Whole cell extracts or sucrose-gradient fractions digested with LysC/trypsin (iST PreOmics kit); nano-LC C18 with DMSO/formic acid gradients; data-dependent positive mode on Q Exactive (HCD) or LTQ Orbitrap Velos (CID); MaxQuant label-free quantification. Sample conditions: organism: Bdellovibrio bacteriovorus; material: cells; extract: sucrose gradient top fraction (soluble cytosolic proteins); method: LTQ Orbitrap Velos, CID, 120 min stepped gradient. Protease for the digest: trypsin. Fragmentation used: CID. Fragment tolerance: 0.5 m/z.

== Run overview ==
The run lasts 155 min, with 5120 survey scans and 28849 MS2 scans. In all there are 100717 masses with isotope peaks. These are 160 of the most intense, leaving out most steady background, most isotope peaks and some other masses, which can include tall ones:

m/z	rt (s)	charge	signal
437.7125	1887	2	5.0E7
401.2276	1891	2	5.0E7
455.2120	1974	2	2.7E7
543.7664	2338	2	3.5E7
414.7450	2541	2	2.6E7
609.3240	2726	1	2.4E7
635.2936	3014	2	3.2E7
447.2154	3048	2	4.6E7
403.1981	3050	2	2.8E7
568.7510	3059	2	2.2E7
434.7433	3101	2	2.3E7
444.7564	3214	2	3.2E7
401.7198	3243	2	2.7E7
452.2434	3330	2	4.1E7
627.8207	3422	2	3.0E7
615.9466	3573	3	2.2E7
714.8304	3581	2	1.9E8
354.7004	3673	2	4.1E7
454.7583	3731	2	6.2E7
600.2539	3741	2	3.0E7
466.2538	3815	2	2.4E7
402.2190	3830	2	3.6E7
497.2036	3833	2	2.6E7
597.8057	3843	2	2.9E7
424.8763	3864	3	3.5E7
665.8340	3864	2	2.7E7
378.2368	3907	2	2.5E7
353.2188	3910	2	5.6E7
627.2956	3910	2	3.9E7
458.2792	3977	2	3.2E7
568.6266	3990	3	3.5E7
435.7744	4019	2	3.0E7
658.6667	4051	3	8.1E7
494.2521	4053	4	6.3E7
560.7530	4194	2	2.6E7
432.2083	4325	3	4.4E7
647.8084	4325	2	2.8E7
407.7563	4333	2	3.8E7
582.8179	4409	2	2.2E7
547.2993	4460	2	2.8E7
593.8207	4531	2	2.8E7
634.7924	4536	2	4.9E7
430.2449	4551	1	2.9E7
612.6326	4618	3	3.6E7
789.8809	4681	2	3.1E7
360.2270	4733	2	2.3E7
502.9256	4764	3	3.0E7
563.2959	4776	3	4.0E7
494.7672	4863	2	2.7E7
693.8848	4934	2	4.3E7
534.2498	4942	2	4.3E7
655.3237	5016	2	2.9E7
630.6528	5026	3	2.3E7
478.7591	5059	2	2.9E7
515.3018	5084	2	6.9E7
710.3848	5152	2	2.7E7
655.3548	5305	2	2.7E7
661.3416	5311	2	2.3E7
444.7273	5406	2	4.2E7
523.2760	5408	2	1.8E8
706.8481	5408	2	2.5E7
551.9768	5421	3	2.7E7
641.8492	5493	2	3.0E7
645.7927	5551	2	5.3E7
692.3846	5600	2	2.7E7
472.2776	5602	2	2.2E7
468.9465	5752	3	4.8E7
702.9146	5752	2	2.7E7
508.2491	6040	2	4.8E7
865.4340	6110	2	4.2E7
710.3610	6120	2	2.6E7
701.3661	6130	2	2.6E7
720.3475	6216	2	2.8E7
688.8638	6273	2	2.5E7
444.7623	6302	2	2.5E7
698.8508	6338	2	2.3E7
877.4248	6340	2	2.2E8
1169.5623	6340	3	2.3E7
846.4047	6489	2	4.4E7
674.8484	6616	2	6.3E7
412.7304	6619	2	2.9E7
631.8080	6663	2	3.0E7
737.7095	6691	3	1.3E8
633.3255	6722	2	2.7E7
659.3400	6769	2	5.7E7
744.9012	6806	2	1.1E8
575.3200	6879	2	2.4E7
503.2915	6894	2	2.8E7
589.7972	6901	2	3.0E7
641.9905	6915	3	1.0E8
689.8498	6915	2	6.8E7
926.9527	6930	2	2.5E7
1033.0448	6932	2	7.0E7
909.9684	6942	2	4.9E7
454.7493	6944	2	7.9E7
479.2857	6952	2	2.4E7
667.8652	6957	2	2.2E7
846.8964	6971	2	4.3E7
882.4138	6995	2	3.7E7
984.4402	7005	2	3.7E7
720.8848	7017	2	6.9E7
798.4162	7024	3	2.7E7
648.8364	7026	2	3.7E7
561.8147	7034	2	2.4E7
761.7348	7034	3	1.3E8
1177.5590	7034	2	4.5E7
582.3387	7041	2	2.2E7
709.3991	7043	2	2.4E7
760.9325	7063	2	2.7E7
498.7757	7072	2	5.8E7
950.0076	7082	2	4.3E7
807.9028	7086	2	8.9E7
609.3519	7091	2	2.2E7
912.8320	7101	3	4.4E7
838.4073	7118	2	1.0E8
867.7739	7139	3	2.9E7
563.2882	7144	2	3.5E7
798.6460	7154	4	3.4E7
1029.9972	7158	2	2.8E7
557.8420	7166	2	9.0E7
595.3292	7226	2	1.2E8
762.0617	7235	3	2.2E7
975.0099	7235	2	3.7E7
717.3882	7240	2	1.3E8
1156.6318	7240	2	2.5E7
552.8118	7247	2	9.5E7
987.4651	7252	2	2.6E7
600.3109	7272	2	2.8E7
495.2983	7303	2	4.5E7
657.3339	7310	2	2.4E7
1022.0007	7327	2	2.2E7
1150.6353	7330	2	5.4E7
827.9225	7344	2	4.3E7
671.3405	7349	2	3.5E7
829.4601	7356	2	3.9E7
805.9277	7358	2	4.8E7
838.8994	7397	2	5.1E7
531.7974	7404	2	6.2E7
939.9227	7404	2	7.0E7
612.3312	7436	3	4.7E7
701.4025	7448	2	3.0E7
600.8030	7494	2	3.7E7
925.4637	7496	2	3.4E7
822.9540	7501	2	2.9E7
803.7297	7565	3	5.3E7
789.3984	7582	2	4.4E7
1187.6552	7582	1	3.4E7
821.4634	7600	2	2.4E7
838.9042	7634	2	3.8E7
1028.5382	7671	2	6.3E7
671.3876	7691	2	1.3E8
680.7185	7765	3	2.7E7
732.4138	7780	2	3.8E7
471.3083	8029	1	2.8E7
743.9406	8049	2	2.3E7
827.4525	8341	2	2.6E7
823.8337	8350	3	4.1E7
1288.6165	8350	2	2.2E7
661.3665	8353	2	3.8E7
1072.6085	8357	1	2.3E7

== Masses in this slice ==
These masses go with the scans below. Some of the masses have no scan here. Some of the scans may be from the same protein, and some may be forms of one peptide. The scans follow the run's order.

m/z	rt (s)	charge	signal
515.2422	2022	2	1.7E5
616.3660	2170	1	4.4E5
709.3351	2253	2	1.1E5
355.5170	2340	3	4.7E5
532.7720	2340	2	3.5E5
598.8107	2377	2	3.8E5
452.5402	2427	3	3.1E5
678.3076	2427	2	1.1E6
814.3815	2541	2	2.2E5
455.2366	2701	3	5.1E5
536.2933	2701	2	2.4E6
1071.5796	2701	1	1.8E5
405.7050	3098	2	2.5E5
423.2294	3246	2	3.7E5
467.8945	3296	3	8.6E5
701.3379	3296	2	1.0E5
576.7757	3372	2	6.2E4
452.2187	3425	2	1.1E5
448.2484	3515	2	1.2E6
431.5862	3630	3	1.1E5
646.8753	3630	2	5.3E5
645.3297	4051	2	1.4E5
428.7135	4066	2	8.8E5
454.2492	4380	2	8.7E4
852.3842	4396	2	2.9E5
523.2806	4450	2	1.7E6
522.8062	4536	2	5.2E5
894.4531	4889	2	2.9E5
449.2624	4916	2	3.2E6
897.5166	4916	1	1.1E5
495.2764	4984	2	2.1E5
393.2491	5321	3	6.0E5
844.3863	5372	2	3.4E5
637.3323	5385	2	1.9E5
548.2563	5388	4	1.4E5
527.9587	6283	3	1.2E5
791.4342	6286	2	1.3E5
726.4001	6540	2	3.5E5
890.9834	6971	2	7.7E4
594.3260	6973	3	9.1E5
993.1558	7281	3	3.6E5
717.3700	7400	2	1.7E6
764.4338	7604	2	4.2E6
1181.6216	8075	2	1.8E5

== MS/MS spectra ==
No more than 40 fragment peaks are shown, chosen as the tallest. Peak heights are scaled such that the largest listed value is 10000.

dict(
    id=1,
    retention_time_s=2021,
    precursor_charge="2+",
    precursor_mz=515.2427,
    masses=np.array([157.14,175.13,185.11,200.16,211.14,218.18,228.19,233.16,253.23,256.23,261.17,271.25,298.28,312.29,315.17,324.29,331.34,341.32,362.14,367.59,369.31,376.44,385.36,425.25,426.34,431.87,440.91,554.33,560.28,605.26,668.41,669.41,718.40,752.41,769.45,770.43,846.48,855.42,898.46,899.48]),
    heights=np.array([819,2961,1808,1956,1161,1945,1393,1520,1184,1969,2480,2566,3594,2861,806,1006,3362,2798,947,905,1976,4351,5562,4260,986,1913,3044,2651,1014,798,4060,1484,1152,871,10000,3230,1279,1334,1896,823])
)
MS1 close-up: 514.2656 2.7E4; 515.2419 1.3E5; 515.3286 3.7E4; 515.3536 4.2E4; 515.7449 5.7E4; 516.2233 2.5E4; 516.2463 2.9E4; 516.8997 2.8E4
Putative IDs:
1. METNELHR, 99%
Source protein: Putative lactoylglutathione lyase (Bd0456, Q6MQL0)
Fragment annotation: y1-18 at 157.14, y1 at 175.13, a2 at 233.16, b2 at 261.17, y2 at 312.29, b3 at 362.14, y6^2+ at 385.36, y3 at 425.25, y3 iso1 at 426.34, y7-18^2+ at 440.91, y4 at 554.33, b5 at 605.26, y5 at 668.41, y5 iso1 at 669.41, b6 at 718.40, y6-17 at 752.41, y6 at 769.45, y6 iso1 at 770.43, b7 at 855.42, y7 at 898.46, y7 iso1 at 899.48

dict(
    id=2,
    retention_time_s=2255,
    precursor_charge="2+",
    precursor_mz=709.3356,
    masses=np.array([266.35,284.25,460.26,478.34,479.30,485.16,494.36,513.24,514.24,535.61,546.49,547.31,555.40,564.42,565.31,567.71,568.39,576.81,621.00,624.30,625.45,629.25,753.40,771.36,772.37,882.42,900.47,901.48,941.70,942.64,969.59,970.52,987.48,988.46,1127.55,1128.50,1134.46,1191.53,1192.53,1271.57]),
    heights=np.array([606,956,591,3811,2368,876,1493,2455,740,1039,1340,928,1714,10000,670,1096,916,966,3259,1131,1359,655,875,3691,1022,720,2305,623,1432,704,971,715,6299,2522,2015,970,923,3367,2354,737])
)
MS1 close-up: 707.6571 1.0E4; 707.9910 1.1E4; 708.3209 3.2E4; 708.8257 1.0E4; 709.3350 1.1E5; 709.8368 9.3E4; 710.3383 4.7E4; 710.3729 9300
Putative IDs:
1. LLGM(ox)SEEETQHK, 99%
Source protein: Aspartate--tRNA(Asp/Asn) ligase (aspS, Q6MI59)
Fragment annotation: b3-18 at 266.35, y2 or b3 at 284.25, y8^2+ at 494.36, y4 at 513.24, y4 iso1 at 514.24, y9^2+ at 567.71, y5-18 at 624.30, b6-18 at 629.25, y6-18 at 753.40, y6 at 771.36, y6 iso1 at 772.37, y7-18 at 882.42, y7 at 900.47, y7 iso1 at 901.48, y8 at 987.48, y9 or b10 at 1134.46, y10 at 1191.53, y10 iso1 at 1192.53, b11 at 1271.57

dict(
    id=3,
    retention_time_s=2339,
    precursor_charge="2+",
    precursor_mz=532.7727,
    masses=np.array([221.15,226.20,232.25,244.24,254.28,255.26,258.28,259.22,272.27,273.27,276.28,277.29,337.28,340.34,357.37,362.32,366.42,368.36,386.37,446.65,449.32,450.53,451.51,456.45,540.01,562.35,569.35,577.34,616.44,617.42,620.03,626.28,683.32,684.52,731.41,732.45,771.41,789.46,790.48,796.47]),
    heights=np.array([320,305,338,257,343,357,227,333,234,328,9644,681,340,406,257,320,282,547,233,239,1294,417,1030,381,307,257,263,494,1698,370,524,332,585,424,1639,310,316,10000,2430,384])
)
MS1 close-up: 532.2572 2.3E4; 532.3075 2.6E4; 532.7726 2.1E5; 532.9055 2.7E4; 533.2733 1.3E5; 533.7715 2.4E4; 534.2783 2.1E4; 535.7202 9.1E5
Putative IDs:
1. YGIDKPDTR, 99%
Source protein: Aspartate--tRNA(Asp/Asn) ligase (aspS, Q6MI59)
Fragment annotation: b2 at 221.15, y2-18 at 258.28, y2-17 at 259.22, y2 at 276.28, b4 at 449.32, y8^2+ at 451.51, b5 at 577.34, y5 at 616.44, y5 iso1 at 617.42, y6 at 731.41, y6 iso1 at 732.45, b7-18 at 771.41, b7 at 789.46, b7 iso1 at 790.48

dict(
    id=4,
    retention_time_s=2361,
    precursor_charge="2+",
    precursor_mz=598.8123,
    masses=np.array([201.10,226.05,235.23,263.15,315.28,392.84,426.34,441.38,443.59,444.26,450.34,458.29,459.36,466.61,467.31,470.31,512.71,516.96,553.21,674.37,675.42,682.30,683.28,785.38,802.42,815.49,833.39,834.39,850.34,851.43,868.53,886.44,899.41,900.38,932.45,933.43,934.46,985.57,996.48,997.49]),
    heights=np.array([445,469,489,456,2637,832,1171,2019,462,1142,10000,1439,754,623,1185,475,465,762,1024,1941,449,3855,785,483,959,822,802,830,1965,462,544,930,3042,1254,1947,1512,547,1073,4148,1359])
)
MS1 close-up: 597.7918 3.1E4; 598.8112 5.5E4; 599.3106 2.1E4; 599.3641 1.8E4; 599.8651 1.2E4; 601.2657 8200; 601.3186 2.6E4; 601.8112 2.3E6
Putative IDs:
1. VTPPQTEEPAK, 99%
Source protein: Uncharacterized protein (Bd0874, Q6MPI0)
Fragment annotation: y3 at 315.28, y7-18^2+ at 392.84, y4-18 at 426.34, y8-18^2+ at 441.38, y4 at 444.26, y8^2+ at 450.34, y6 at 674.37, y6 iso1 at 675.42, y7-17 at 785.38, y7 at 802.42, y8 at 899.41, y8 iso1 at 900.38, y9 at 996.48, y9 iso1 at 997.49

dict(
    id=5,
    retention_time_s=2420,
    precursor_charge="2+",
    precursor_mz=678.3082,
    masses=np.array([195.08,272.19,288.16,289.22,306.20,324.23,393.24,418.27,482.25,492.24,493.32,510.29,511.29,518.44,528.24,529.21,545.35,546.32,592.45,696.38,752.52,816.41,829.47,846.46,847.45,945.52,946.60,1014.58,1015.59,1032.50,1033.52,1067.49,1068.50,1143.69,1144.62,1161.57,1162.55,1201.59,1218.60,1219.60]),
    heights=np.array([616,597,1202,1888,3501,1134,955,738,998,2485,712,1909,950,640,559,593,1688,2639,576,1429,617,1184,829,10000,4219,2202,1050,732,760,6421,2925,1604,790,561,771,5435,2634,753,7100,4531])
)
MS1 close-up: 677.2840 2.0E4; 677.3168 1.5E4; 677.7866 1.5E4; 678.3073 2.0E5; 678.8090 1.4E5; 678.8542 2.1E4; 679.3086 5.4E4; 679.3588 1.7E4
Putative IDs:
1. HGESVWNQENR, 99%
Source protein: 2,3-bisphosphoglycerate-dependent phosphoglycerate mutase (gpmA, Q6MJP3)
Fragment annotation: b2 at 195.08, y2-17 at 272.19, y2 at 289.22, b3-18 at 306.20, b3 at 324.23, b4-18 at 393.24, y3 at 418.27, a5 at 482.25, b5-18 at 492.24, b5-18 iso1 at 493.32, b5 at 510.29, y4-18 at 528.24, y4-17 at 529.21, y4 at 546.32, b6 at 696.38, y6-17 at 829.47, y6 at 846.46, y6 iso1 at 847.45, y7 at 945.52, y7 iso1 at 946.60, y8-18 at 1014.58, y8-17 at 1015.59, y8 at 1032.50, y8 iso1 at 1033.52, b9 at 1067.49, b9 iso1 at 1068.50, y9-18 at 1143.69, y9-17 at 1144.62, y9 at 1161.57, y9 iso1 at 1162.55, y10-17 at 1201.59, y10 at 1218.60, y10 iso1 at 1219.60

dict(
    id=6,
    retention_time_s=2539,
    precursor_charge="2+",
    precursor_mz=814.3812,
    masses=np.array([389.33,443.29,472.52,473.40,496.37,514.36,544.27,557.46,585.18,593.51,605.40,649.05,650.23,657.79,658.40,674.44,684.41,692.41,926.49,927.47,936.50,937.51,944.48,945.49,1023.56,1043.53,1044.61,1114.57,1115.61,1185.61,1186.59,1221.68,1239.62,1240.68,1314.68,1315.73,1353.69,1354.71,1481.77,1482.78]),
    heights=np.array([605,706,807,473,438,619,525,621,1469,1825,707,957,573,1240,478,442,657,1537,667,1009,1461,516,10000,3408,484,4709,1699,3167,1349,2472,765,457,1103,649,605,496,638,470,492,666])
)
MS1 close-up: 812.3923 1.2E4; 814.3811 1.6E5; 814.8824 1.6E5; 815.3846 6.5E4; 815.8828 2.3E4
Putative IDs:
1. AEIEAAVHDSSENQK, 99%
Source protein: UDP-N-acetylglucosamine--N-acetylmuramyl-(pentapeptide) pyrophosphoryl-undecaprenol N-acetylglucosamine transferase (murG, Q6MIG1)
Fragment annotation: y3 at 389.33, b4 at 443.29, y8^2+ at 472.52, b5-18 at 496.37, b5 at 514.36, a6 at 557.46, b6 at 585.18, y11^2+ at 593.51, y5 at 605.40, y12-18^2+ at 649.05, y12^2+ at 657.79, y6-18 at 674.44, b7 at 684.41, y6 at 692.41, y8-18 at 926.49, y8-17 at 927.47, b9 at 936.50, b9 iso1 at 937.51, y8 at 944.48, y8 iso1 at 945.49, b10 at 1023.56, y9 at 1043.53, y9 iso1 at 1044.61, y10 at 1114.57, y10 iso1 at 1115.61, y11 at 1185.61, y11 iso1 at 1186.59, b12-18 at 1221.68, b12 at 1239.62, b12 iso1 at 1240.68, y12 at 1314.68, y12 iso1 at 1315.73, b13 at 1353.69, b13 iso1 at 1354.71, b14 at 1481.77

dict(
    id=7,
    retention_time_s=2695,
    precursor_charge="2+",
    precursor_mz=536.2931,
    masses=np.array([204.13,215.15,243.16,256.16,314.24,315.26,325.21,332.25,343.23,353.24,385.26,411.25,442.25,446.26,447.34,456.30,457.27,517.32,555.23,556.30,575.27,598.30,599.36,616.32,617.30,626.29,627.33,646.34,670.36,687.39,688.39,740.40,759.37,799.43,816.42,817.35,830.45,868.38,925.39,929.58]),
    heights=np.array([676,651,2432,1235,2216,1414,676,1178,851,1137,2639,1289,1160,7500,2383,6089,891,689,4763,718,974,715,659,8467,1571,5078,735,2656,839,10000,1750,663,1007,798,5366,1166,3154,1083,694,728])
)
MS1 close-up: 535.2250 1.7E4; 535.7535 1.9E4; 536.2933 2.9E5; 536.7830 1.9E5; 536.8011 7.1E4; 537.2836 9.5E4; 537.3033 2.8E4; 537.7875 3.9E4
Putative IDs:
1. AAIEAVANQGK, 99%
Source protein: 2,3-bisphosphoglycerate-dependent phosphoglycerate mutase (gpmA, Q6MJP3)
Fragment annotation: y2 at 204.13, b3 at 256.16, y3-18 at 314.24, y3 at 332.25, b4 at 385.26, y4 at 446.26, y4 iso1 at 447.34, b5 at 456.30, b5 iso1 at 457.27, y5 at 517.32, b6 at 555.23, b6 iso1 at 556.30, y6 at 616.32, y6 iso1 at 617.30, b7 at 626.29, b7 iso1 at 627.33, y7-17 at 670.36, y7 at 687.39, y7 iso1 at 688.39, b8 at 740.40, y8-17 at 799.43, y8 at 816.42, y8 iso1 at 817.35, b9 at 868.38, b10 at 925.39, y9 at 929.58

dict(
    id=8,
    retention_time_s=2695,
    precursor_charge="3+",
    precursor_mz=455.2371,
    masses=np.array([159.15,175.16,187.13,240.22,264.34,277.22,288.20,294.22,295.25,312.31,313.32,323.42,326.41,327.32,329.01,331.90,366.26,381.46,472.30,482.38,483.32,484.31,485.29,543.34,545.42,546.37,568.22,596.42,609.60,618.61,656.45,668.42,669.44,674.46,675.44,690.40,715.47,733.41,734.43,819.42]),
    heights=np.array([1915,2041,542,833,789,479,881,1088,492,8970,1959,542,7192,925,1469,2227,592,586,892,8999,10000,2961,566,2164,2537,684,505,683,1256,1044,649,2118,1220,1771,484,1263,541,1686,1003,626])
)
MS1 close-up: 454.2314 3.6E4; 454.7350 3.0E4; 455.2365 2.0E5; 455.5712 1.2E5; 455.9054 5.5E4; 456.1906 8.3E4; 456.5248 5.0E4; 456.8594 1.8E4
Putative IDs: none found

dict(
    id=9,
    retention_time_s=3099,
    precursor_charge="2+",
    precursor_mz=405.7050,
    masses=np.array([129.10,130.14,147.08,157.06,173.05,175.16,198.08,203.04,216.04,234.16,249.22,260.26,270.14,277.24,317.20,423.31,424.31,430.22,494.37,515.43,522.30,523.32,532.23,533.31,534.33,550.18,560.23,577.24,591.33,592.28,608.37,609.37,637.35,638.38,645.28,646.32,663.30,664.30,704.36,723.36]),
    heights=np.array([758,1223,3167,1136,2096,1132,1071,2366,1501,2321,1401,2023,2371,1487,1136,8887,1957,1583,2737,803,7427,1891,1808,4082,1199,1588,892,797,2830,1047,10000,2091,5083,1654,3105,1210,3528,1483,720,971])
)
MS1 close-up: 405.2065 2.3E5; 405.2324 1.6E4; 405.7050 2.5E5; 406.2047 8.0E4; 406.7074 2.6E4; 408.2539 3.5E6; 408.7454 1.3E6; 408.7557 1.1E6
Putative IDs:
1. SDNIFSK, 99%
Source protein: Nitroreductase family protein (Bd2149, Q6ML69)
Fragment annotation: y1-18 at 129.10, y1-17 at 130.14, y1 at 147.08, a2 at 175.16, b2 at 203.04, y2 at 234.16, b3 at 317.20, b4 at 430.22, y4 at 494.37, b5-17 at 560.23, b5 at 577.24, y5-17 at 591.33, y5-17 iso1 at 592.28, y5 at 608.37, y5 iso1 at 609.37, y6 at 723.36

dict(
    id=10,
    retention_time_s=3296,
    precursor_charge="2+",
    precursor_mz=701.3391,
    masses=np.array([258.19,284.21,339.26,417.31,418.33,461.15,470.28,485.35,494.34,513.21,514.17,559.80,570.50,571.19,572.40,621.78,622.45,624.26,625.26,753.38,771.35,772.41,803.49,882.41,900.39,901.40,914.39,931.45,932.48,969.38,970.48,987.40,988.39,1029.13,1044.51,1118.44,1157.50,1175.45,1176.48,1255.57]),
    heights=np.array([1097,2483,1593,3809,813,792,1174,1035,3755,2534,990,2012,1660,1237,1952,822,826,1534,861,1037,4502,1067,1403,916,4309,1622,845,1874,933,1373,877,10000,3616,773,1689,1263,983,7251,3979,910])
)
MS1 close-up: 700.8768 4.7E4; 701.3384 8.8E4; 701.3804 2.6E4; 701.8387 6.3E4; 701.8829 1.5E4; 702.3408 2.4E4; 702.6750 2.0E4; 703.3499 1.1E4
Compared with scan 2, this peptide measures about 15.99 Da lighter. Recurring here: scan 2's y4, y6, y7, y8 and y8^2+. Moved by the same mass, divided by the ion's charge: scan 2's b11 to 1255.57, y9^2+ to 559.80, y10 to 1175.45.
Putative IDs:
1. LLGMSEEETQHK, 99%
Source protein: Aspartate--tRNA(Asp/Asn) ligase (aspS, Q6MI59)
Fragment annotation: y2 or b3 at 284.21, y8^2+ at 494.34, y4 at 513.21, y4 iso1 at 514.17, y9^2+ at 559.80, y5-18 at 624.26, y6-18 at 753.38, y6 at 771.35, y6 iso1 at 772.41, y7-18 at 882.41, y7 at 900.39, y7 iso1 at 901.40, y8-18 at 969.38, y8-18 iso1 at 970.48, y8 at 987.40, y8 iso1 at 988.39, y9 or b10 at 1118.44, y10-18 at 1157.50, y10 at 1175.45, y10 iso1 at 1176.48, b11 at 1255.57

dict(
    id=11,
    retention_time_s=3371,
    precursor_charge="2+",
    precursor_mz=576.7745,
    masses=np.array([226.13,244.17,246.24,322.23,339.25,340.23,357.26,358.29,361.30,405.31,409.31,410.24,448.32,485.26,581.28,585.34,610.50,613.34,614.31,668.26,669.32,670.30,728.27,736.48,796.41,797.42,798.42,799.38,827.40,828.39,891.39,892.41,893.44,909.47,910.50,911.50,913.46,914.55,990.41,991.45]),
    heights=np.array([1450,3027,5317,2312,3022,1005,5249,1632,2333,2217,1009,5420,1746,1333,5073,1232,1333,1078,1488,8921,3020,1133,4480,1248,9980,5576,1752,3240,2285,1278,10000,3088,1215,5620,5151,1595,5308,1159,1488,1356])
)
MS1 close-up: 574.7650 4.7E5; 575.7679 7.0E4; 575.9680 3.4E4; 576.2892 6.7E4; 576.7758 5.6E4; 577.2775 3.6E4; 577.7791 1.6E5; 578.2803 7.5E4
Putative IDs:
1. NEIQQAM(ox)FR, 99%
Source protein: Aspartate--tRNA(Asp/Asn) ligase (aspS, Q6MI59)
Fragment annotation: b2-18 at 226.13, b2 at 244.17, y2 at 322.23, b3-18 at 339.25, b3 at 357.26, b3 iso1 at 358.29, b4 at 485.26, a5 at 585.34, b5 at 613.34, y5 at 668.26, y5 iso1 at 669.32, y6 at 796.41, y6 iso1 at 797.42, y7 at 909.47

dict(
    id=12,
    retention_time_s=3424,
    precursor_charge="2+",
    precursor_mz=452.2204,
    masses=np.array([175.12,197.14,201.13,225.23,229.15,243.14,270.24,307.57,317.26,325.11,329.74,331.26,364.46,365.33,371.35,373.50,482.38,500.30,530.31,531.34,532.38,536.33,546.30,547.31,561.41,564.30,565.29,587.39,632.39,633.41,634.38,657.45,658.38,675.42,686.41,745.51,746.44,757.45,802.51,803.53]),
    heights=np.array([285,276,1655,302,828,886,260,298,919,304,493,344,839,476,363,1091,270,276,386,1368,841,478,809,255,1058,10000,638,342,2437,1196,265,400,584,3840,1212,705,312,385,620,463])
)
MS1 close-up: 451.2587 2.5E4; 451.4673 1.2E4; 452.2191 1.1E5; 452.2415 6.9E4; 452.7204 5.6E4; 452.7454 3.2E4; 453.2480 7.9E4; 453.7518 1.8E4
Putative IDs: unknown

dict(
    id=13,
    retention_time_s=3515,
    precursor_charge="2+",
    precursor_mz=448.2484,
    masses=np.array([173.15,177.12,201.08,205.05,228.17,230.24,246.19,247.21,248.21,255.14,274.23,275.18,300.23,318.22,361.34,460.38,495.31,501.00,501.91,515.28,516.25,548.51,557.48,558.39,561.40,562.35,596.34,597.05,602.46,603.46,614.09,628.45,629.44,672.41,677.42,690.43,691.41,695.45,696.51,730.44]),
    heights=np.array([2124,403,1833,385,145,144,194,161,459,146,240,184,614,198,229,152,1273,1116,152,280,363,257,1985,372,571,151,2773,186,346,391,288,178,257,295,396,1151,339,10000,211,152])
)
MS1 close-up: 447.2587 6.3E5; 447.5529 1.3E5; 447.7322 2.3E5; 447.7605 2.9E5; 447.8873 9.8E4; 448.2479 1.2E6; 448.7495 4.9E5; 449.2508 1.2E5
Putative IDs:
1. SIVTGSGFK, 95%
Source protein: Aspartate--tRNA(Asp/Asn) ligase (aspS, Q6MI59)
Fragment annotation: a2 at 173.15, b2 at 201.08, y5^2+ at 248.21, b3 at 300.23, y5 at 495.31, y6 at 596.34, b7 at 602.46, y7-18 at 677.42, y7 at 695.45, y7 iso1 at 696.51

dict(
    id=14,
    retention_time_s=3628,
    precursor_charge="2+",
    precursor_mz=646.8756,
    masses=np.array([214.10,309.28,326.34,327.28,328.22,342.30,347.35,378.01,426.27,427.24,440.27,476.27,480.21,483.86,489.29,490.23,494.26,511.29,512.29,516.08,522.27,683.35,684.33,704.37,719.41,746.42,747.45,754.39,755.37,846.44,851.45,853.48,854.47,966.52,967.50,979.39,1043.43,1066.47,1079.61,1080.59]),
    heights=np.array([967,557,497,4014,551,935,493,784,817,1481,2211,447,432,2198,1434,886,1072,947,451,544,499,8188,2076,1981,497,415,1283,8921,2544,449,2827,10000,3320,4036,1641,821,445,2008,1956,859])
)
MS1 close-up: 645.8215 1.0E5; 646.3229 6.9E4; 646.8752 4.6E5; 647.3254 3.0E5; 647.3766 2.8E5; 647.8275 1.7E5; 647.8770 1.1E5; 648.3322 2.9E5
Putative IDs:
1. NVLIVAHGNSLR, 99%
Source protein: 2,3-bisphosphoglycerate-dependent phosphoglycerate mutase (gpmA, Q6MJP3)
Fragment annotation: b2 at 214.10, b3-18 at 309.28, b3 at 327.28, y6^2+ at 342.30, y8^2+ at 427.24, b4 at 440.27, y9^2+ at 483.86, y4 at 489.29, a5 at 511.29, b5-17 at 522.27, y6 at 683.35, y6 iso1 at 684.33, a7 at 719.41, b7 at 747.45, y7 at 754.39, y7 iso1 at 755.37, y8 at 853.48, y8 iso1 at 854.47, y9 at 966.52, y9 iso1 at 967.50, y10 at 1079.61, y10 iso1 at 1080.59

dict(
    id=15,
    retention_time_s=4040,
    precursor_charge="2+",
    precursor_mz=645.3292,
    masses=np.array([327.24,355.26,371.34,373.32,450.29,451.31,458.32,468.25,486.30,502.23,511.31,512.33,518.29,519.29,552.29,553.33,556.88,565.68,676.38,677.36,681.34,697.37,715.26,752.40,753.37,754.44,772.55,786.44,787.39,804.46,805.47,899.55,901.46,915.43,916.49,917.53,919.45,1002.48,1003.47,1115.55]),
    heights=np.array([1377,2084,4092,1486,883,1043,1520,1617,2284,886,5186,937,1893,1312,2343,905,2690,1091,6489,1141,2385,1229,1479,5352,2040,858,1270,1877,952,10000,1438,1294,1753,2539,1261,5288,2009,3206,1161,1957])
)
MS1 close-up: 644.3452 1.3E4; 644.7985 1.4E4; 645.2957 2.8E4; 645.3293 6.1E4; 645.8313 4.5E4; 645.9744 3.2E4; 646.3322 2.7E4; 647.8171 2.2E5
Putative IDs:
1. GDSIIQTGM(ox)PVR, 99%
Source protein: UDP-N-acetylglucosamine--N-acetylmuramyl-(pentapeptide) pyrophosphoryl-undecaprenol N-acetylglucosamine transferase (murG, Q6MIG1)
Fragment annotation: b4-18 at 355.26, y3 at 371.34, b4 at 373.32, a5 at 458.32, b5-18 at 468.25, b5 at 486.30, y4 at 518.29, y6 at 676.38, y6 iso1 at 677.36, b7-18 at 697.37, b7 at 715.26, b8 at 772.55, y7-18 at 786.44, y7 at 804.46, y7 iso1 at 805.47, y8-18 at 899.55, b9-18 at 901.46, y8 at 917.53, b9 at 919.45, b11 at 1115.55

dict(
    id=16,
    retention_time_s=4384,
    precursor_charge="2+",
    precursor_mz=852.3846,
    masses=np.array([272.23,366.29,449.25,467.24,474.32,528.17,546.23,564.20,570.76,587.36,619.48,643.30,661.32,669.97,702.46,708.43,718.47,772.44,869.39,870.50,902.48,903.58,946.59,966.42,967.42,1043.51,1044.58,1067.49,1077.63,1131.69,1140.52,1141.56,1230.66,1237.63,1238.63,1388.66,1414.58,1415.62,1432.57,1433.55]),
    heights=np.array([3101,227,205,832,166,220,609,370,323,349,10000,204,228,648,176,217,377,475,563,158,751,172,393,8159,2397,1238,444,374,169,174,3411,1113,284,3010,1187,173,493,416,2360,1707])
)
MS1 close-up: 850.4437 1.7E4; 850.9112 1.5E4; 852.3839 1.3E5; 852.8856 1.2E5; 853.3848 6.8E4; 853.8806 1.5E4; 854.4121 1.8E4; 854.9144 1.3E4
Putative IDs:
1. SYDTPPPPM(ox)EVSDPR, 99%
Source protein: 2,3-bisphosphoglycerate-dependent phosphoglycerate mutase (gpmA, Q6MJP3)
Fragment annotation: y2 at 272.23, b3 at 366.29, b4-18 at 449.25, b4 at 467.24, y4 at 474.32, b5-18 at 546.23, b5 at 564.20, y10^2+ at 570.76, y11^2+ at 619.48, b6-18 at 643.30, b6 at 661.32, y12^2+ at 669.97, y6 at 702.46, y13-18^2+ at 718.47, y8 at 946.59, y9 at 1043.51, y9 iso1 at 1044.58, y10 at 1140.52, y10 iso1 at 1141.56, b11 at 1230.66, y11 at 1237.63, y11 iso1 at 1238.63, b13-18 at 1414.58, b13 at 1432.57, b13 iso1 at 1433.55

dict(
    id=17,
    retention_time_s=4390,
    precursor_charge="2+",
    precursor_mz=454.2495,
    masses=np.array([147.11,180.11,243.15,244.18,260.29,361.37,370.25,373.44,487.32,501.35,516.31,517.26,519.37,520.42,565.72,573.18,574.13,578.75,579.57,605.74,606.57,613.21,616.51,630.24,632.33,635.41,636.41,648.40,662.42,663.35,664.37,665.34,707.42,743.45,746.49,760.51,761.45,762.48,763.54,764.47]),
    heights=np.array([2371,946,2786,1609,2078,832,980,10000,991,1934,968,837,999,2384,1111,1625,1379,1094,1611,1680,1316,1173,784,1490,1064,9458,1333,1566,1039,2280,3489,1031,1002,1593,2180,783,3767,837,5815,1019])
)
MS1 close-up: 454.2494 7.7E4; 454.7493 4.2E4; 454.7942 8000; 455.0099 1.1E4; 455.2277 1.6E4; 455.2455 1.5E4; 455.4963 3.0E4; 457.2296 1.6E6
Putative IDs:
1. GSQDLFIK, 99%
Source protein: Nitroreductase family protein (Bd2149, Q6ML69)
Fragment annotation: y1 at 147.11, y2 at 260.29, b4-18 at 370.25, y6-18^2+ at 373.44, b5 at 501.35, y4 at 520.42, y5 at 635.41, y5 iso1 at 636.41, b6 at 648.40, b7-18 at 743.45, y6-17 at 746.49, b7 at 761.45, b7 iso1 at 762.48, y6 at 763.54, y6 iso1 at 764.47

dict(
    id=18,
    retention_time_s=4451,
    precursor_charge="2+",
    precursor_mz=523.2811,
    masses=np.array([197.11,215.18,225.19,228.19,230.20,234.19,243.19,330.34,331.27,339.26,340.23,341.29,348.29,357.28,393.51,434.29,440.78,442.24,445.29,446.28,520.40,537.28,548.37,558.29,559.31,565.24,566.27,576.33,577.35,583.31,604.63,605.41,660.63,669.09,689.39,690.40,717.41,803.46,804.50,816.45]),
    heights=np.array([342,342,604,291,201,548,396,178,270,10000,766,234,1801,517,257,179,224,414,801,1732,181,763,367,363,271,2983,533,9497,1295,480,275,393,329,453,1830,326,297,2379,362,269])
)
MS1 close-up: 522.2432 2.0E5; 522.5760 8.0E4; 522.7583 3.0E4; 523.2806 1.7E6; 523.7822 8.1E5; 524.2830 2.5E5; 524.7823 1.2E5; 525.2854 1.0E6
Putative IDs:
1. ELNLIDNSK, 99%
Source protein: Aspartate--tRNA(Asp/Asn) ligase (aspS, Q6MI59)
Fragment annotation: a2 at 215.18, b2-18 at 225.19, y2 at 234.19, b2 at 243.19, y3-17 at 331.27, b3-18 at 339.26, y3 at 348.29, b3 at 357.28, y4-18 at 445.29, y4-17 at 446.28, y5-18 at 558.29, b5-18 at 565.24, y5 at 576.33, y5 iso1 at 577.35, b5 at 583.31, y6 at 689.39, y6 iso1 at 690.40, y7 at 803.46, y7 iso1 at 804.50

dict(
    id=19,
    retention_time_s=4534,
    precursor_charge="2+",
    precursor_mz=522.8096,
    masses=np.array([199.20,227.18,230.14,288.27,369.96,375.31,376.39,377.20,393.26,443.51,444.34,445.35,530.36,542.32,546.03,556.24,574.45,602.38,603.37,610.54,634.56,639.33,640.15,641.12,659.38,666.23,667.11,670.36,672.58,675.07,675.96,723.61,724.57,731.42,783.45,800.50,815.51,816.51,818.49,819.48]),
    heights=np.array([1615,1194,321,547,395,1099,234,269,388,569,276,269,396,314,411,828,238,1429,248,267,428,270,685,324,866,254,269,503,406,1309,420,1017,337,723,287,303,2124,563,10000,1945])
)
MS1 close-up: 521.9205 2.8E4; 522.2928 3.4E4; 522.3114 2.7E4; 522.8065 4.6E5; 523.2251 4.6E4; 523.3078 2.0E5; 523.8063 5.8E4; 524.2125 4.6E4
Putative IDs:
1. LISEVQSLR, 99%
Source protein: UDP-N-acetylglucosamine--N-acetylmuramyl-(pentapeptide) pyrophosphoryl-undecaprenol N-acetylglucosamine transferase (murG, Q6MIG1)
Fragment annotation: a2 at 199.20, b2 at 227.18, y2 at 288.27, y3 at 375.31, y3 iso1 at 376.39, b5 at 542.32, y5 at 602.38, y5 iso1 at 603.37, b6 at 670.36, y6 at 731.42, y7-18 at 800.50, y7 at 818.49, y7 iso1 at 819.48

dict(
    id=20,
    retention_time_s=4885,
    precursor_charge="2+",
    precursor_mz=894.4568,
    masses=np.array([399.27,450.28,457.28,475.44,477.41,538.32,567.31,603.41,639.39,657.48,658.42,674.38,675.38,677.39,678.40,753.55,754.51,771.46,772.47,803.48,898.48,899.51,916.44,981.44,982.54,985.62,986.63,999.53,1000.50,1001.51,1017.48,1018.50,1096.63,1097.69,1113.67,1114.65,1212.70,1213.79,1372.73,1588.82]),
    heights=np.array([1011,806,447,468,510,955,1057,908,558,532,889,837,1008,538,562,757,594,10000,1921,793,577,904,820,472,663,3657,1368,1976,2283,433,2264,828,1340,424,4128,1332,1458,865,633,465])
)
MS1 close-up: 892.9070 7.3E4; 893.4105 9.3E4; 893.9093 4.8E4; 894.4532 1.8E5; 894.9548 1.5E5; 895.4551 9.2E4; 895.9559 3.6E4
Putative IDs:
1. QADTC(cam)VQLTPAQQLSK, 99%
Source protein: Uncharacterized protein (Bd0874, Q6MPI0)
Fragment annotation: b4-17 at 399.27, y4-18 at 457.28, y4 at 475.44, y5 at 603.41, b6-17 at 658.42, y6 at 674.38, b6 at 675.38, y7-18 at 753.55, y7 at 771.46, y7 iso1 at 772.47, b7 at 803.48, b8-18 at 898.48, b8-17 at 899.51, b8 at 916.44, y9 at 985.62, y9 iso1 at 986.63, b9-18 at 999.53, b9-17 at 1000.50, b9-17 iso1 at 1001.51, b9 at 1017.48, b9 iso1 at 1018.50, y10-17 or b10-18 at 1096.63, y10 at 1113.67, y11 at 1212.70, y11 iso1 at 1213.79, y12 at 1372.73, y14 at 1588.82

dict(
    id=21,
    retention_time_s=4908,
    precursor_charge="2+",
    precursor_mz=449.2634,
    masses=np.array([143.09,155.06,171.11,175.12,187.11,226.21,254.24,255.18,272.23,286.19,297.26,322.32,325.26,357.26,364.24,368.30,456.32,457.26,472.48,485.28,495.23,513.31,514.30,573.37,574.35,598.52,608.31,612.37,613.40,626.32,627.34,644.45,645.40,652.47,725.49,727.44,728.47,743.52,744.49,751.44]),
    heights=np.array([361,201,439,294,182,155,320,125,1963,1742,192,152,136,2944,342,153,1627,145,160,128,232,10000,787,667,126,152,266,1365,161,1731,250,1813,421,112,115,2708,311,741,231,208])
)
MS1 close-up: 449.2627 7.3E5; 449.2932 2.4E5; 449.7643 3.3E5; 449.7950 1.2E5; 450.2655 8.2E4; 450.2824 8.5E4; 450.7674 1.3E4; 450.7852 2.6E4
Putative IDs:
1. GIDVGAIPR, 99%
Source protein: Aspartate--tRNA(Asp/Asn) ligase (aspS, Q6MI59)
Fragment annotation: a2 at 143.09, b2 at 171.11, y1 at 175.12, y2-18 at 254.24, y2 at 272.23, b3 at 286.19, a4 at 357.26, y7^2+ at 364.24, y4 at 456.32, y4 iso1 at 457.26, b6-18 at 495.23, y5 at 513.31, y5 iso1 at 514.30, b7-18 at 608.31, y6 at 612.37, y6 iso1 at 613.40, b7 at 626.32, b7 iso1 at 627.34, y7 at 727.44, y7 iso1 at 728.47

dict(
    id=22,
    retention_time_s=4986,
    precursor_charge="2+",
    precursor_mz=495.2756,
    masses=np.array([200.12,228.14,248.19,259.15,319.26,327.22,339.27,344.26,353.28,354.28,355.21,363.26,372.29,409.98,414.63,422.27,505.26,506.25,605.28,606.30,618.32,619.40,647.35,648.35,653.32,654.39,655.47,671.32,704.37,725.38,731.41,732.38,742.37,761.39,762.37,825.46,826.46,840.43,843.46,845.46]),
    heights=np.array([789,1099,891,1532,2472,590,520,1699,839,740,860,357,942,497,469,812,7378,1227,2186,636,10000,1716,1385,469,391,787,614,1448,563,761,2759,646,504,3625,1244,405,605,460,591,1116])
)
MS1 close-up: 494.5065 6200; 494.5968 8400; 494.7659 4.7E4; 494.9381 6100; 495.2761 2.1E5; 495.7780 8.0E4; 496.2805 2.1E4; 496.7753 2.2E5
Putative IDs:
1. SGNLLWATK, 99%
Source protein: Nitroreductase family protein (Bd2149, Q6ML69)
Fragment annotation: y2 at 248.19, b3 at 259.15, y3 at 319.26, b4-17 at 355.21, b4 at 372.29, y4 at 505.26, y4 iso1 at 506.25, y5 at 618.32, y5 iso1 at 619.40, b6-18 at 653.32, b6-17 at 654.39, b6 at 671.32, b7-17 at 725.38, y6 at 731.41, y6 iso1 at 732.38, b7 at 742.37, b8-18 at 825.46, b8-17 at 826.46, b8 at 843.46, y7 at 845.46

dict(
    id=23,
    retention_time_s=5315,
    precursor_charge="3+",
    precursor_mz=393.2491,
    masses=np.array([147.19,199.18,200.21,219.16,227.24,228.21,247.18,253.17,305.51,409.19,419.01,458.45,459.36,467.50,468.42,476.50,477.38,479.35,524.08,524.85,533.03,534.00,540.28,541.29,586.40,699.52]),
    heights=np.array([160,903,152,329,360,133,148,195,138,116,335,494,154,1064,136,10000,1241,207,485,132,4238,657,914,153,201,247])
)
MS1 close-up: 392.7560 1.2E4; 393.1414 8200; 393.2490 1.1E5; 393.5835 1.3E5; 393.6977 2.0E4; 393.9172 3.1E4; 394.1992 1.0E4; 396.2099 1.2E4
Putative IDs:
1. LIDHIQLVVK, 50%
2. LIDHLQLVVK, 50%
The I/L forms fit the peaks equally well.
Source protein: Putative lactoylglutathione lyase (Bd0456, Q6MQL0)
Fragment annotation for the first candidate: y1 at 147.19, a2 at 199.18, b2 at 227.24, y7^2+ at 419.01, y4 at 458.45, y4 iso1 at 459.36, y8^2+ at 476.50, b4 at 479.35, y9-18^2+ at 524.08, y9^2+ at 533.03, y5 at 586.40, y6 at 699.52

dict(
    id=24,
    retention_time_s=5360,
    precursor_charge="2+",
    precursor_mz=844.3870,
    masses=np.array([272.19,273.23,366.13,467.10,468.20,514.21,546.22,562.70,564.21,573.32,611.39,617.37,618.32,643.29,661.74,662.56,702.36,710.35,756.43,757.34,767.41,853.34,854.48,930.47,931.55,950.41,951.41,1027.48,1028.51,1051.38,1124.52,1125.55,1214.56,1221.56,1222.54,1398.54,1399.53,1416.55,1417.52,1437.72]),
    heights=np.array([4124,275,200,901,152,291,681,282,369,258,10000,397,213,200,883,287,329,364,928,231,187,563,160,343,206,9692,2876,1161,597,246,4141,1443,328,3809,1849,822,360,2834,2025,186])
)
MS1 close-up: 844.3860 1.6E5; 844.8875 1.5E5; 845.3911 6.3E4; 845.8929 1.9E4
Relative to scan 16, this peptide measures about 16.00 Da lighter. The peaks in common include scan 16's b3, b4, b5, y2 and y6. Shifted by that mass: that scan's b11 to 1214.56, b13 to 1416.55, y8 to 930.47, y9 to 1027.48, y10 to 1124.52.
Putative IDs:
1. SYDTPPPPMEVSDPR, 99%
Source protein: 2,3-bisphosphoglycerate-dependent phosphoglycerate mutase (gpmA, Q6MJP3)
Fragment annotation: y2 at 272.19, b3 at 366.13, b4 at 467.10, b4 iso1 at 468.20, y9^2+ at 514.21, b5-18 at 546.22, y10^2+ at 562.70, b5 at 564.21, y5 at 573.32, y11^2+ at 611.39, b6-18 at 643.29, y12^2+ at 661.74, y6 at 702.36, y13-18^2+ at 710.35, y8 at 930.47, y8 iso1 at 931.55, y9 at 1027.48, y9 iso1 at 1028.51, y10 at 1124.52, y10 iso1 at 1125.55, b11 at 1214.56, y11 at 1221.56, y11 iso1 at 1222.54, b13-18 at 1398.54, b13-18 iso1 at 1399.53, b13 at 1416.55, b13 iso1 at 1417.52, y13 at 1437.72

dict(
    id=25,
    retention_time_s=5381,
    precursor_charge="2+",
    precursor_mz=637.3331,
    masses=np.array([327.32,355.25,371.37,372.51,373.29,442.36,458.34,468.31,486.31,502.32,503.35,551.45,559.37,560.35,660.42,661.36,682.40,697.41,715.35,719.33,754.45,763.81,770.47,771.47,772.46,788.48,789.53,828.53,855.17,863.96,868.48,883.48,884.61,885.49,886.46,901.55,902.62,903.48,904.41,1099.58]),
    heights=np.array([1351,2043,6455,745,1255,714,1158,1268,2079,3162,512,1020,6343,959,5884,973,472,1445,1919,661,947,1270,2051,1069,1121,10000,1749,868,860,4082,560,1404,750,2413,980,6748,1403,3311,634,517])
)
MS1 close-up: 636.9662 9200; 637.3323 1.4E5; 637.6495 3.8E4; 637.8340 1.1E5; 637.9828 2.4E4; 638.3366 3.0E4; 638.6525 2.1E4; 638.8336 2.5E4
Against scan 15, the neutral mass is about 15.99 Da lighter. The peaks in common include scan 15's b4, b5, b7, b8 and y3. Shifted by that mass: that scan's b9 to 903.48, b11 to 1099.58, y4 to 502.32, y6 to 660.42, y7 to 788.48.
Putative IDs:
1. GDSIIQTGMPVR, 99%
Source protein: UDP-N-acetylglucosamine--N-acetylmuramyl-(pentapeptide) pyrophosphoryl-undecaprenol N-acetylglucosamine transferase (murG, Q6MIG1)
Fragment annotation: b4-18 at 355.25, y3 at 371.37, y3 iso1 at 372.51, b4 at 373.29, y8-18^2+ at 442.36, a5 at 458.34, b5-18 at 468.31, b5 at 486.31, y4 at 502.32, y4 iso1 at 503.35, y10^2+ at 551.45, y5 at 559.37, y5 iso1 at 560.35, y6 at 660.42, y6 iso1 at 661.36, b7-18 at 697.41, b7 at 715.35, b8-18 at 754.45, y7-18 at 770.47, b8 at 772.46, y7 at 788.48, y7 iso1 at 789.53, y8-18 at 883.48, b9-18 at 885.49, y8 at 901.55, y8 iso1 at 902.62, b9 at 903.48, b9 iso1 at 904.41, b11 at 1099.58

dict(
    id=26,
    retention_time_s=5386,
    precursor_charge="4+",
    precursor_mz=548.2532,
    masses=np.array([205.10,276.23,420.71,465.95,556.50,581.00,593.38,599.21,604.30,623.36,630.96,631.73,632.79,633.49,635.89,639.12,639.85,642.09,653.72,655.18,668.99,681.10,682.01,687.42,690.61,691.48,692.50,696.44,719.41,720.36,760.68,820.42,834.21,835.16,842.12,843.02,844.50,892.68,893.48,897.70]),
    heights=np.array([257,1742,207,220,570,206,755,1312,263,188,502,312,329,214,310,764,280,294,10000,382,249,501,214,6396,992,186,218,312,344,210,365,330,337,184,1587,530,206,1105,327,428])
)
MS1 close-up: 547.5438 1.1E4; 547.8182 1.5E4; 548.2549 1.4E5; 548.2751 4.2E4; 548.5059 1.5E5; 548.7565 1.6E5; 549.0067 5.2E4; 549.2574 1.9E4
Putative IDs: none found

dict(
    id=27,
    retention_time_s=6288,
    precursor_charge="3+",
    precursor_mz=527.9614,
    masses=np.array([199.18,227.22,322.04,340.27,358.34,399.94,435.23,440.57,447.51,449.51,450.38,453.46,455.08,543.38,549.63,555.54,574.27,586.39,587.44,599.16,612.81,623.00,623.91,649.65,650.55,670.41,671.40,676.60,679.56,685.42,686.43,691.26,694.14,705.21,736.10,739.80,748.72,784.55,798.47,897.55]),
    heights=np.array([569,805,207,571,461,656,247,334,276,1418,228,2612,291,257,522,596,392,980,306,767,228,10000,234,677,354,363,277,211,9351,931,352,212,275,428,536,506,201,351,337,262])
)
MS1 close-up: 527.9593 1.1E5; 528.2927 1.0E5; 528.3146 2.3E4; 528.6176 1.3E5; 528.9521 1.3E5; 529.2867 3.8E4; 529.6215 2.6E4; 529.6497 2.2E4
Putative IDs:
1. DREGIVQVVLDPNK, 90%
Source protein: Aspartate--tRNA(Asp/Asn) ligase (aspS, Q6MI59)
Fragment annotation: y3-18 at 340.27, y3 at 358.34, b7^2+ at 399.94, b8^2+ at 449.51, a5 at 543.38, b10^2+ at 555.54, y5 at 586.39, y5 iso1 at 587.44, b11^2+ at 612.81, b6 at 670.41, y6 at 685.42, y6 iso1 at 686.43, y7 at 784.55, b7 at 798.47, b8 at 897.55

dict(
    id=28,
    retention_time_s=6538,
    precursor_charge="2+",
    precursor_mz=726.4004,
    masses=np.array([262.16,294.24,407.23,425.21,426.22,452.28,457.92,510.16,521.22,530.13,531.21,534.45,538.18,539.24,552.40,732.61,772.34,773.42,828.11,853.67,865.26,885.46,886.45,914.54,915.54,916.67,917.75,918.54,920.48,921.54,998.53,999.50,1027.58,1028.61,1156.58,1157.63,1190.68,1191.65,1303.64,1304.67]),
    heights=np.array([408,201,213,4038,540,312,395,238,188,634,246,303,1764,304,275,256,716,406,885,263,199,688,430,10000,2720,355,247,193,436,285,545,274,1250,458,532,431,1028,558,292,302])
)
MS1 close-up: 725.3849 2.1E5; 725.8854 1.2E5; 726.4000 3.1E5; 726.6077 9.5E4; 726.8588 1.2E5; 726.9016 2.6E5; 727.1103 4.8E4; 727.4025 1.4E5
Putative IDs:
1. NFYIPQSATVIAK, 90%
Source protein: UDP-N-acetylglucosamine--N-acetylmuramyl-(pentapeptide) pyrophosphoryl-undecaprenol N-acetylglucosamine transferase (murG, Q6MIG1)
Fragment annotation: b2 at 262.16, b3-18 at 407.23, b3 at 425.21, b3 iso1 at 426.22, y9^2+ at 457.92, b4-17 at 521.22, b4 at 538.18, b4 iso1 at 539.24, y9 at 914.54, y9 iso1 at 915.54, y10 at 1027.58, y10 iso1 at 1028.61, y11 at 1190.68, y11 iso1 at 1191.65

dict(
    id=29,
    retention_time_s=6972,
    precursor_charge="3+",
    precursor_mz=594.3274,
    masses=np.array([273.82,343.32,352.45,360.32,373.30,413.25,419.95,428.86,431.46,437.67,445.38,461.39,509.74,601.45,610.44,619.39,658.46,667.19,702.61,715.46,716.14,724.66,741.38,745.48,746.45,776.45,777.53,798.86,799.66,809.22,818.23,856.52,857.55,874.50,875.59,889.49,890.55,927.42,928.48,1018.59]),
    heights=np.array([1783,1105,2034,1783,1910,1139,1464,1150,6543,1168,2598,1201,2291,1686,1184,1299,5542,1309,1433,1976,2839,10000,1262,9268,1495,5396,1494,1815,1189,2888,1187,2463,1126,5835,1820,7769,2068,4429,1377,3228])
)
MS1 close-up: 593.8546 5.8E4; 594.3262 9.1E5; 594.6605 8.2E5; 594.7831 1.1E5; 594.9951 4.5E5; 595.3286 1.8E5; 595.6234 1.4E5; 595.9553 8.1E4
Putative IDs:
1. EGFPLHLIESGQLNVK, 99%
Source protein: UDP-N-acetylglucosamine--N-acetylmuramyl-(pentapeptide) pyrophosphoryl-undecaprenol N-acetylglucosamine transferase (murG, Q6MIG1)
Fragment annotation: y3 at 360.32, y7^2+ at 373.30, b4-18 at 413.25, y8-18^2+ at 428.86, y8^2+ at 437.67, y5 at 601.45, y11-18^2+ at 610.44, y11^2+ at 619.39, y6 at 658.46, b13-18^2+ at 702.61, y13-18^2+ at 715.46, y13^2+ at 724.66, y7 at 745.48, y7 iso1 at 746.45, b7-18 at 776.45, b7-18 iso1 at 777.53, b15-18^2+ at 809.22, b15^2+ at 818.23, y8-18 at 856.52, y8-18 iso1 at 857.55, y8 at 874.50, y8 iso1 at 875.59, b9-18 at 1018.59

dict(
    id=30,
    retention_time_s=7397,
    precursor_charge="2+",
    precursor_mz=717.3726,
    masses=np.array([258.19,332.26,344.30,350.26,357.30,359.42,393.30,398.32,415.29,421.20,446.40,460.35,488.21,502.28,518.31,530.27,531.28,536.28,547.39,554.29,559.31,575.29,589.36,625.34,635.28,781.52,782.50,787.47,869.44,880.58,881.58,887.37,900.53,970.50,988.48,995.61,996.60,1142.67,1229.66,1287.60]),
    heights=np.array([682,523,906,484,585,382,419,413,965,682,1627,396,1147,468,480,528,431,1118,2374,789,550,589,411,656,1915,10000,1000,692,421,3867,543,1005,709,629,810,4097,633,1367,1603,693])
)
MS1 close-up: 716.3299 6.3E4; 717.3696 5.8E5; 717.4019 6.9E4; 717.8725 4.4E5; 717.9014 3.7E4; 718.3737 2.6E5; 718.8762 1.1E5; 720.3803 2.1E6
Putative IDs:
1. GFSFDVAYTSVLK, 99%
Source protein: 2,3-bisphosphoglycerate-dependent phosphoglycerate mutase (gpmA, Q6MJP3)
Fragment annotation: y3 at 359.42, b4-18 at 421.20, y4 at 446.40, b5-18 at 536.28, y5 at 547.39, b5 at 554.29, a6 at 625.34, b6-18 at 635.28, y7 at 781.52, y7 iso1 at 782.50, b8-18 at 869.44, y8 at 880.58, y8 iso1 at 881.58, b8 at 887.37, b9-18 at 970.50, b9 at 988.48, y9 at 995.61, y9 iso1 at 996.60, y10 at 1142.67, y11 at 1229.66, b12 at 1287.60

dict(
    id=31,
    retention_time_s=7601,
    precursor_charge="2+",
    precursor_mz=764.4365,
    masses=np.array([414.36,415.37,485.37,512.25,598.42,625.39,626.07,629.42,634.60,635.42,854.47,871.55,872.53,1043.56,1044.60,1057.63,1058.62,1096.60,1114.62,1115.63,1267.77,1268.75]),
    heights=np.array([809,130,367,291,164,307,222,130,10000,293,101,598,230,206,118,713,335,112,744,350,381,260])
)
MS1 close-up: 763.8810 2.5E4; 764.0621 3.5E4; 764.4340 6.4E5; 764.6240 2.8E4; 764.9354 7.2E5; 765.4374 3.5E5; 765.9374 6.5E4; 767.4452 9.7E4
Putative IDs:
1. FLPLWDGTIAPAVK, 90%
Source protein: 2,3-bisphosphoglycerate-dependent phosphoglycerate mutase (gpmA, Q6MJP3)
Fragment annotation: y4 at 414.36, y4 iso1 at 415.37, y5 at 485.37, y6 at 598.42, y12-18^2+ at 625.39, a5 at 629.42, y12^2+ at 634.60, y9-17 at 854.47, y9 at 871.55, y9 iso1 at 872.53, b9 at 1043.56, b9 iso1 at 1044.60, y10 at 1057.63, y10 iso1 at 1058.62, b10-18 at 1096.60, b10 at 1114.62, b10 iso1 at 1115.63, y12 at 1267.77, y12 iso1 at 1268.75

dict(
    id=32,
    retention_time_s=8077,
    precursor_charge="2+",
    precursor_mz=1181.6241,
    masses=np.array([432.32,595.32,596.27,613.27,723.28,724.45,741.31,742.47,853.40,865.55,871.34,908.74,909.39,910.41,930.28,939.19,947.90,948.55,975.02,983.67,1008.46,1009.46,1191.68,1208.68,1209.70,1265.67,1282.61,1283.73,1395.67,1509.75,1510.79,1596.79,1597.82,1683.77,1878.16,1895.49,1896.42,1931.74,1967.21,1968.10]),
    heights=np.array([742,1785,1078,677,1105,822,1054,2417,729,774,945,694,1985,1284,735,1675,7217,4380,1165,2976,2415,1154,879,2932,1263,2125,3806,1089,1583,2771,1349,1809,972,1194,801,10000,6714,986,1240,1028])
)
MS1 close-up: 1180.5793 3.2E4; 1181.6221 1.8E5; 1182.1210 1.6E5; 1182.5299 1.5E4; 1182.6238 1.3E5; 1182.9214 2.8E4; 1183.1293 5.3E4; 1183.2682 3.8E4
Putative IDs:
1. LGLLAPNSSNLQPWEFYWVK, 99%
Source protein: Nitroreductase family protein (Bd2149, Q6ML69)
Fragment annotation: y3 at 432.32, y4 at 595.32, y5 at 742.47, y6 at 871.34, y15-18^2+ at 939.19, y15^2+ at 947.90, y16^2+ at 983.67, b12-17 at 1191.68, b12 at 1208.68, b12 iso1 at 1209.70, y9-17 at 1265.67, y9 at 1282.61, y9 iso1 at 1283.73, y10 at 1395.67, y11 at 1509.75, y11 iso1 at 1510.79, y12 at 1596.79, y12 iso1 at 1597.82, y13 at 1683.77

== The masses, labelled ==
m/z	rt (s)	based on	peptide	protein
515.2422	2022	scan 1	METNELHR	Putative lactoylglutathione lyase (Q6MQL0)
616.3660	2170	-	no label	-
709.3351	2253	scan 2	LLGM(ox)SEEETQHK	aspS
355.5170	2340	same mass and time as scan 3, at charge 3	YGIDKPDTR	aspS
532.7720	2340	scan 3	YGIDKPDTR	aspS
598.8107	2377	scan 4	VTPPQTEEPAK	Uncharacterized protein (Q6MPI0)
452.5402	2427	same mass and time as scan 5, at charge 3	HGESVWNQENR	gpmA
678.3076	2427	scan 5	HGESVWNQENR	gpmA
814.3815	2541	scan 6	AEIEAAVHDSSENQK	murG
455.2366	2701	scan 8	no label	-
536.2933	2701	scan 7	AAIEAVANQGK	gpmA
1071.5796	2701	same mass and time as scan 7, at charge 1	AAIEAVANQGK	gpmA
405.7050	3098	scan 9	SDNIFSK	Nitroreductase family protein (Q6ML69)
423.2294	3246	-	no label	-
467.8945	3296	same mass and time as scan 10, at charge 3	LLGMSEEETQHK	aspS
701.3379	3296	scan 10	LLGMSEEETQHK	aspS
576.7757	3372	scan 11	NEIQQAM(ox)FR	aspS
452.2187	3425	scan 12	no label	-
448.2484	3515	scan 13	SIVTGSGFK	aspS
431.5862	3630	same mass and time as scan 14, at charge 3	NVLIVAHGNSLR	gpmA
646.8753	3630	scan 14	NVLIVAHGNSLR	gpmA
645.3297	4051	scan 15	GDSIIQTGM(ox)PVR	murG
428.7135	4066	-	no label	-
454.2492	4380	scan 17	GSQDLFIK	Nitroreductase family protein (Q6ML69)
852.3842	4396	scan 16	SYDTPPPPM(ox)EVSDPR	gpmA
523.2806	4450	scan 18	ELNLIDNSK	aspS
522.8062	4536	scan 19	LISEVQSLR	murG
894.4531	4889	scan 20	QADTC(cam)VQLTPAQQLSK	Uncharacterized protein (Q6MPI0)
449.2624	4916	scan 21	GIDVGAIPR	aspS
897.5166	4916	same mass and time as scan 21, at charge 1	GIDVGAIPR	aspS
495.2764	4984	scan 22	SGNLLWATK	Nitroreductase family protein (Q6ML69)
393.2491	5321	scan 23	LIDHIQLVVK (I or L uncertain)	Putative lactoylglutathione lyase (Q6MQL0)
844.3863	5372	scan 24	SYDTPPPPMEVSDPR	gpmA
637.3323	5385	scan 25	GDSIIQTGMPVR	murG
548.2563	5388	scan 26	no label	-
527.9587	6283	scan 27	DREGIVQVVLDPNK	aspS
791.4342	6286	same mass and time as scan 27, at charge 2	DREGIVQVVLDPNK	aspS
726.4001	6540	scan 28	NFYIPQSATVIAK	murG
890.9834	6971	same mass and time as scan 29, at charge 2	EGFPLHLIESGQLNVK	murG
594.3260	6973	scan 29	EGFPLHLIESGQLNVK	murG
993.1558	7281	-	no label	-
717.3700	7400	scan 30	GFSFDVAYTSVLK	gpmA
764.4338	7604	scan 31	FLPLWDGTIAPAVK	gpmA
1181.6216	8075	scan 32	LGLLAPNSSNLQPWEFYWVK	Nitroreductase family protein (Q6ML69)

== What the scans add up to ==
- Scans 1 and 23: 2 peptides of Putative lactoylglutathione lyase (Bd0456, Q6MQL0). These scans cover residues 1-8 and 11-20 of its 142 residues.
- Scans 2, 3, 10, 11, 13, 18, 21 and 27: 7 peptides of Aspartate--tRNA(Asp/Asn) ligase (aspS, Q6MI59). These scans cover residues 85-98, 306-314, 324-332, 342-350, 456-464 and 538-558 of its 642 residues.
- Scans 4 and 20: 2 peptides of Uncharacterized protein (Bd0874, Q6MPI0). These scans cover residues 101-116 and 216-226 of its 247 residues.
- Scans 5, 7, 14, 16, 24, 30 and 31: 6 peptides of 2,3-bisphosphoglycerate-dependent phosphoglycerate mutase (gpmA, Q6MJP3). These scans cover residues 9-19, 47-59, 116-130, 159-172, 176-187 and 236-246 of its 248 residues.
- Scans 6, 15, 19, 25, 28 and 29: 5 peptides of UDP-N-acetylglucosamine--N-acetylmuramyl-(pentapeptide) pyrophosphoryl-undecaprenol N-acetylglucosamine transferase (murG, Q6MIG1). These scans cover residues 54-69, 158-184, 318-326 and 341-353 of its 357 residues.
- Scans 9, 17, 22 and 32: 4 peptides of Nitroreductase family protein (Bd2149, Q6ML69). These scans cover residues 2-8, 55-74, 174-182 and 246-253 of its 255 residues.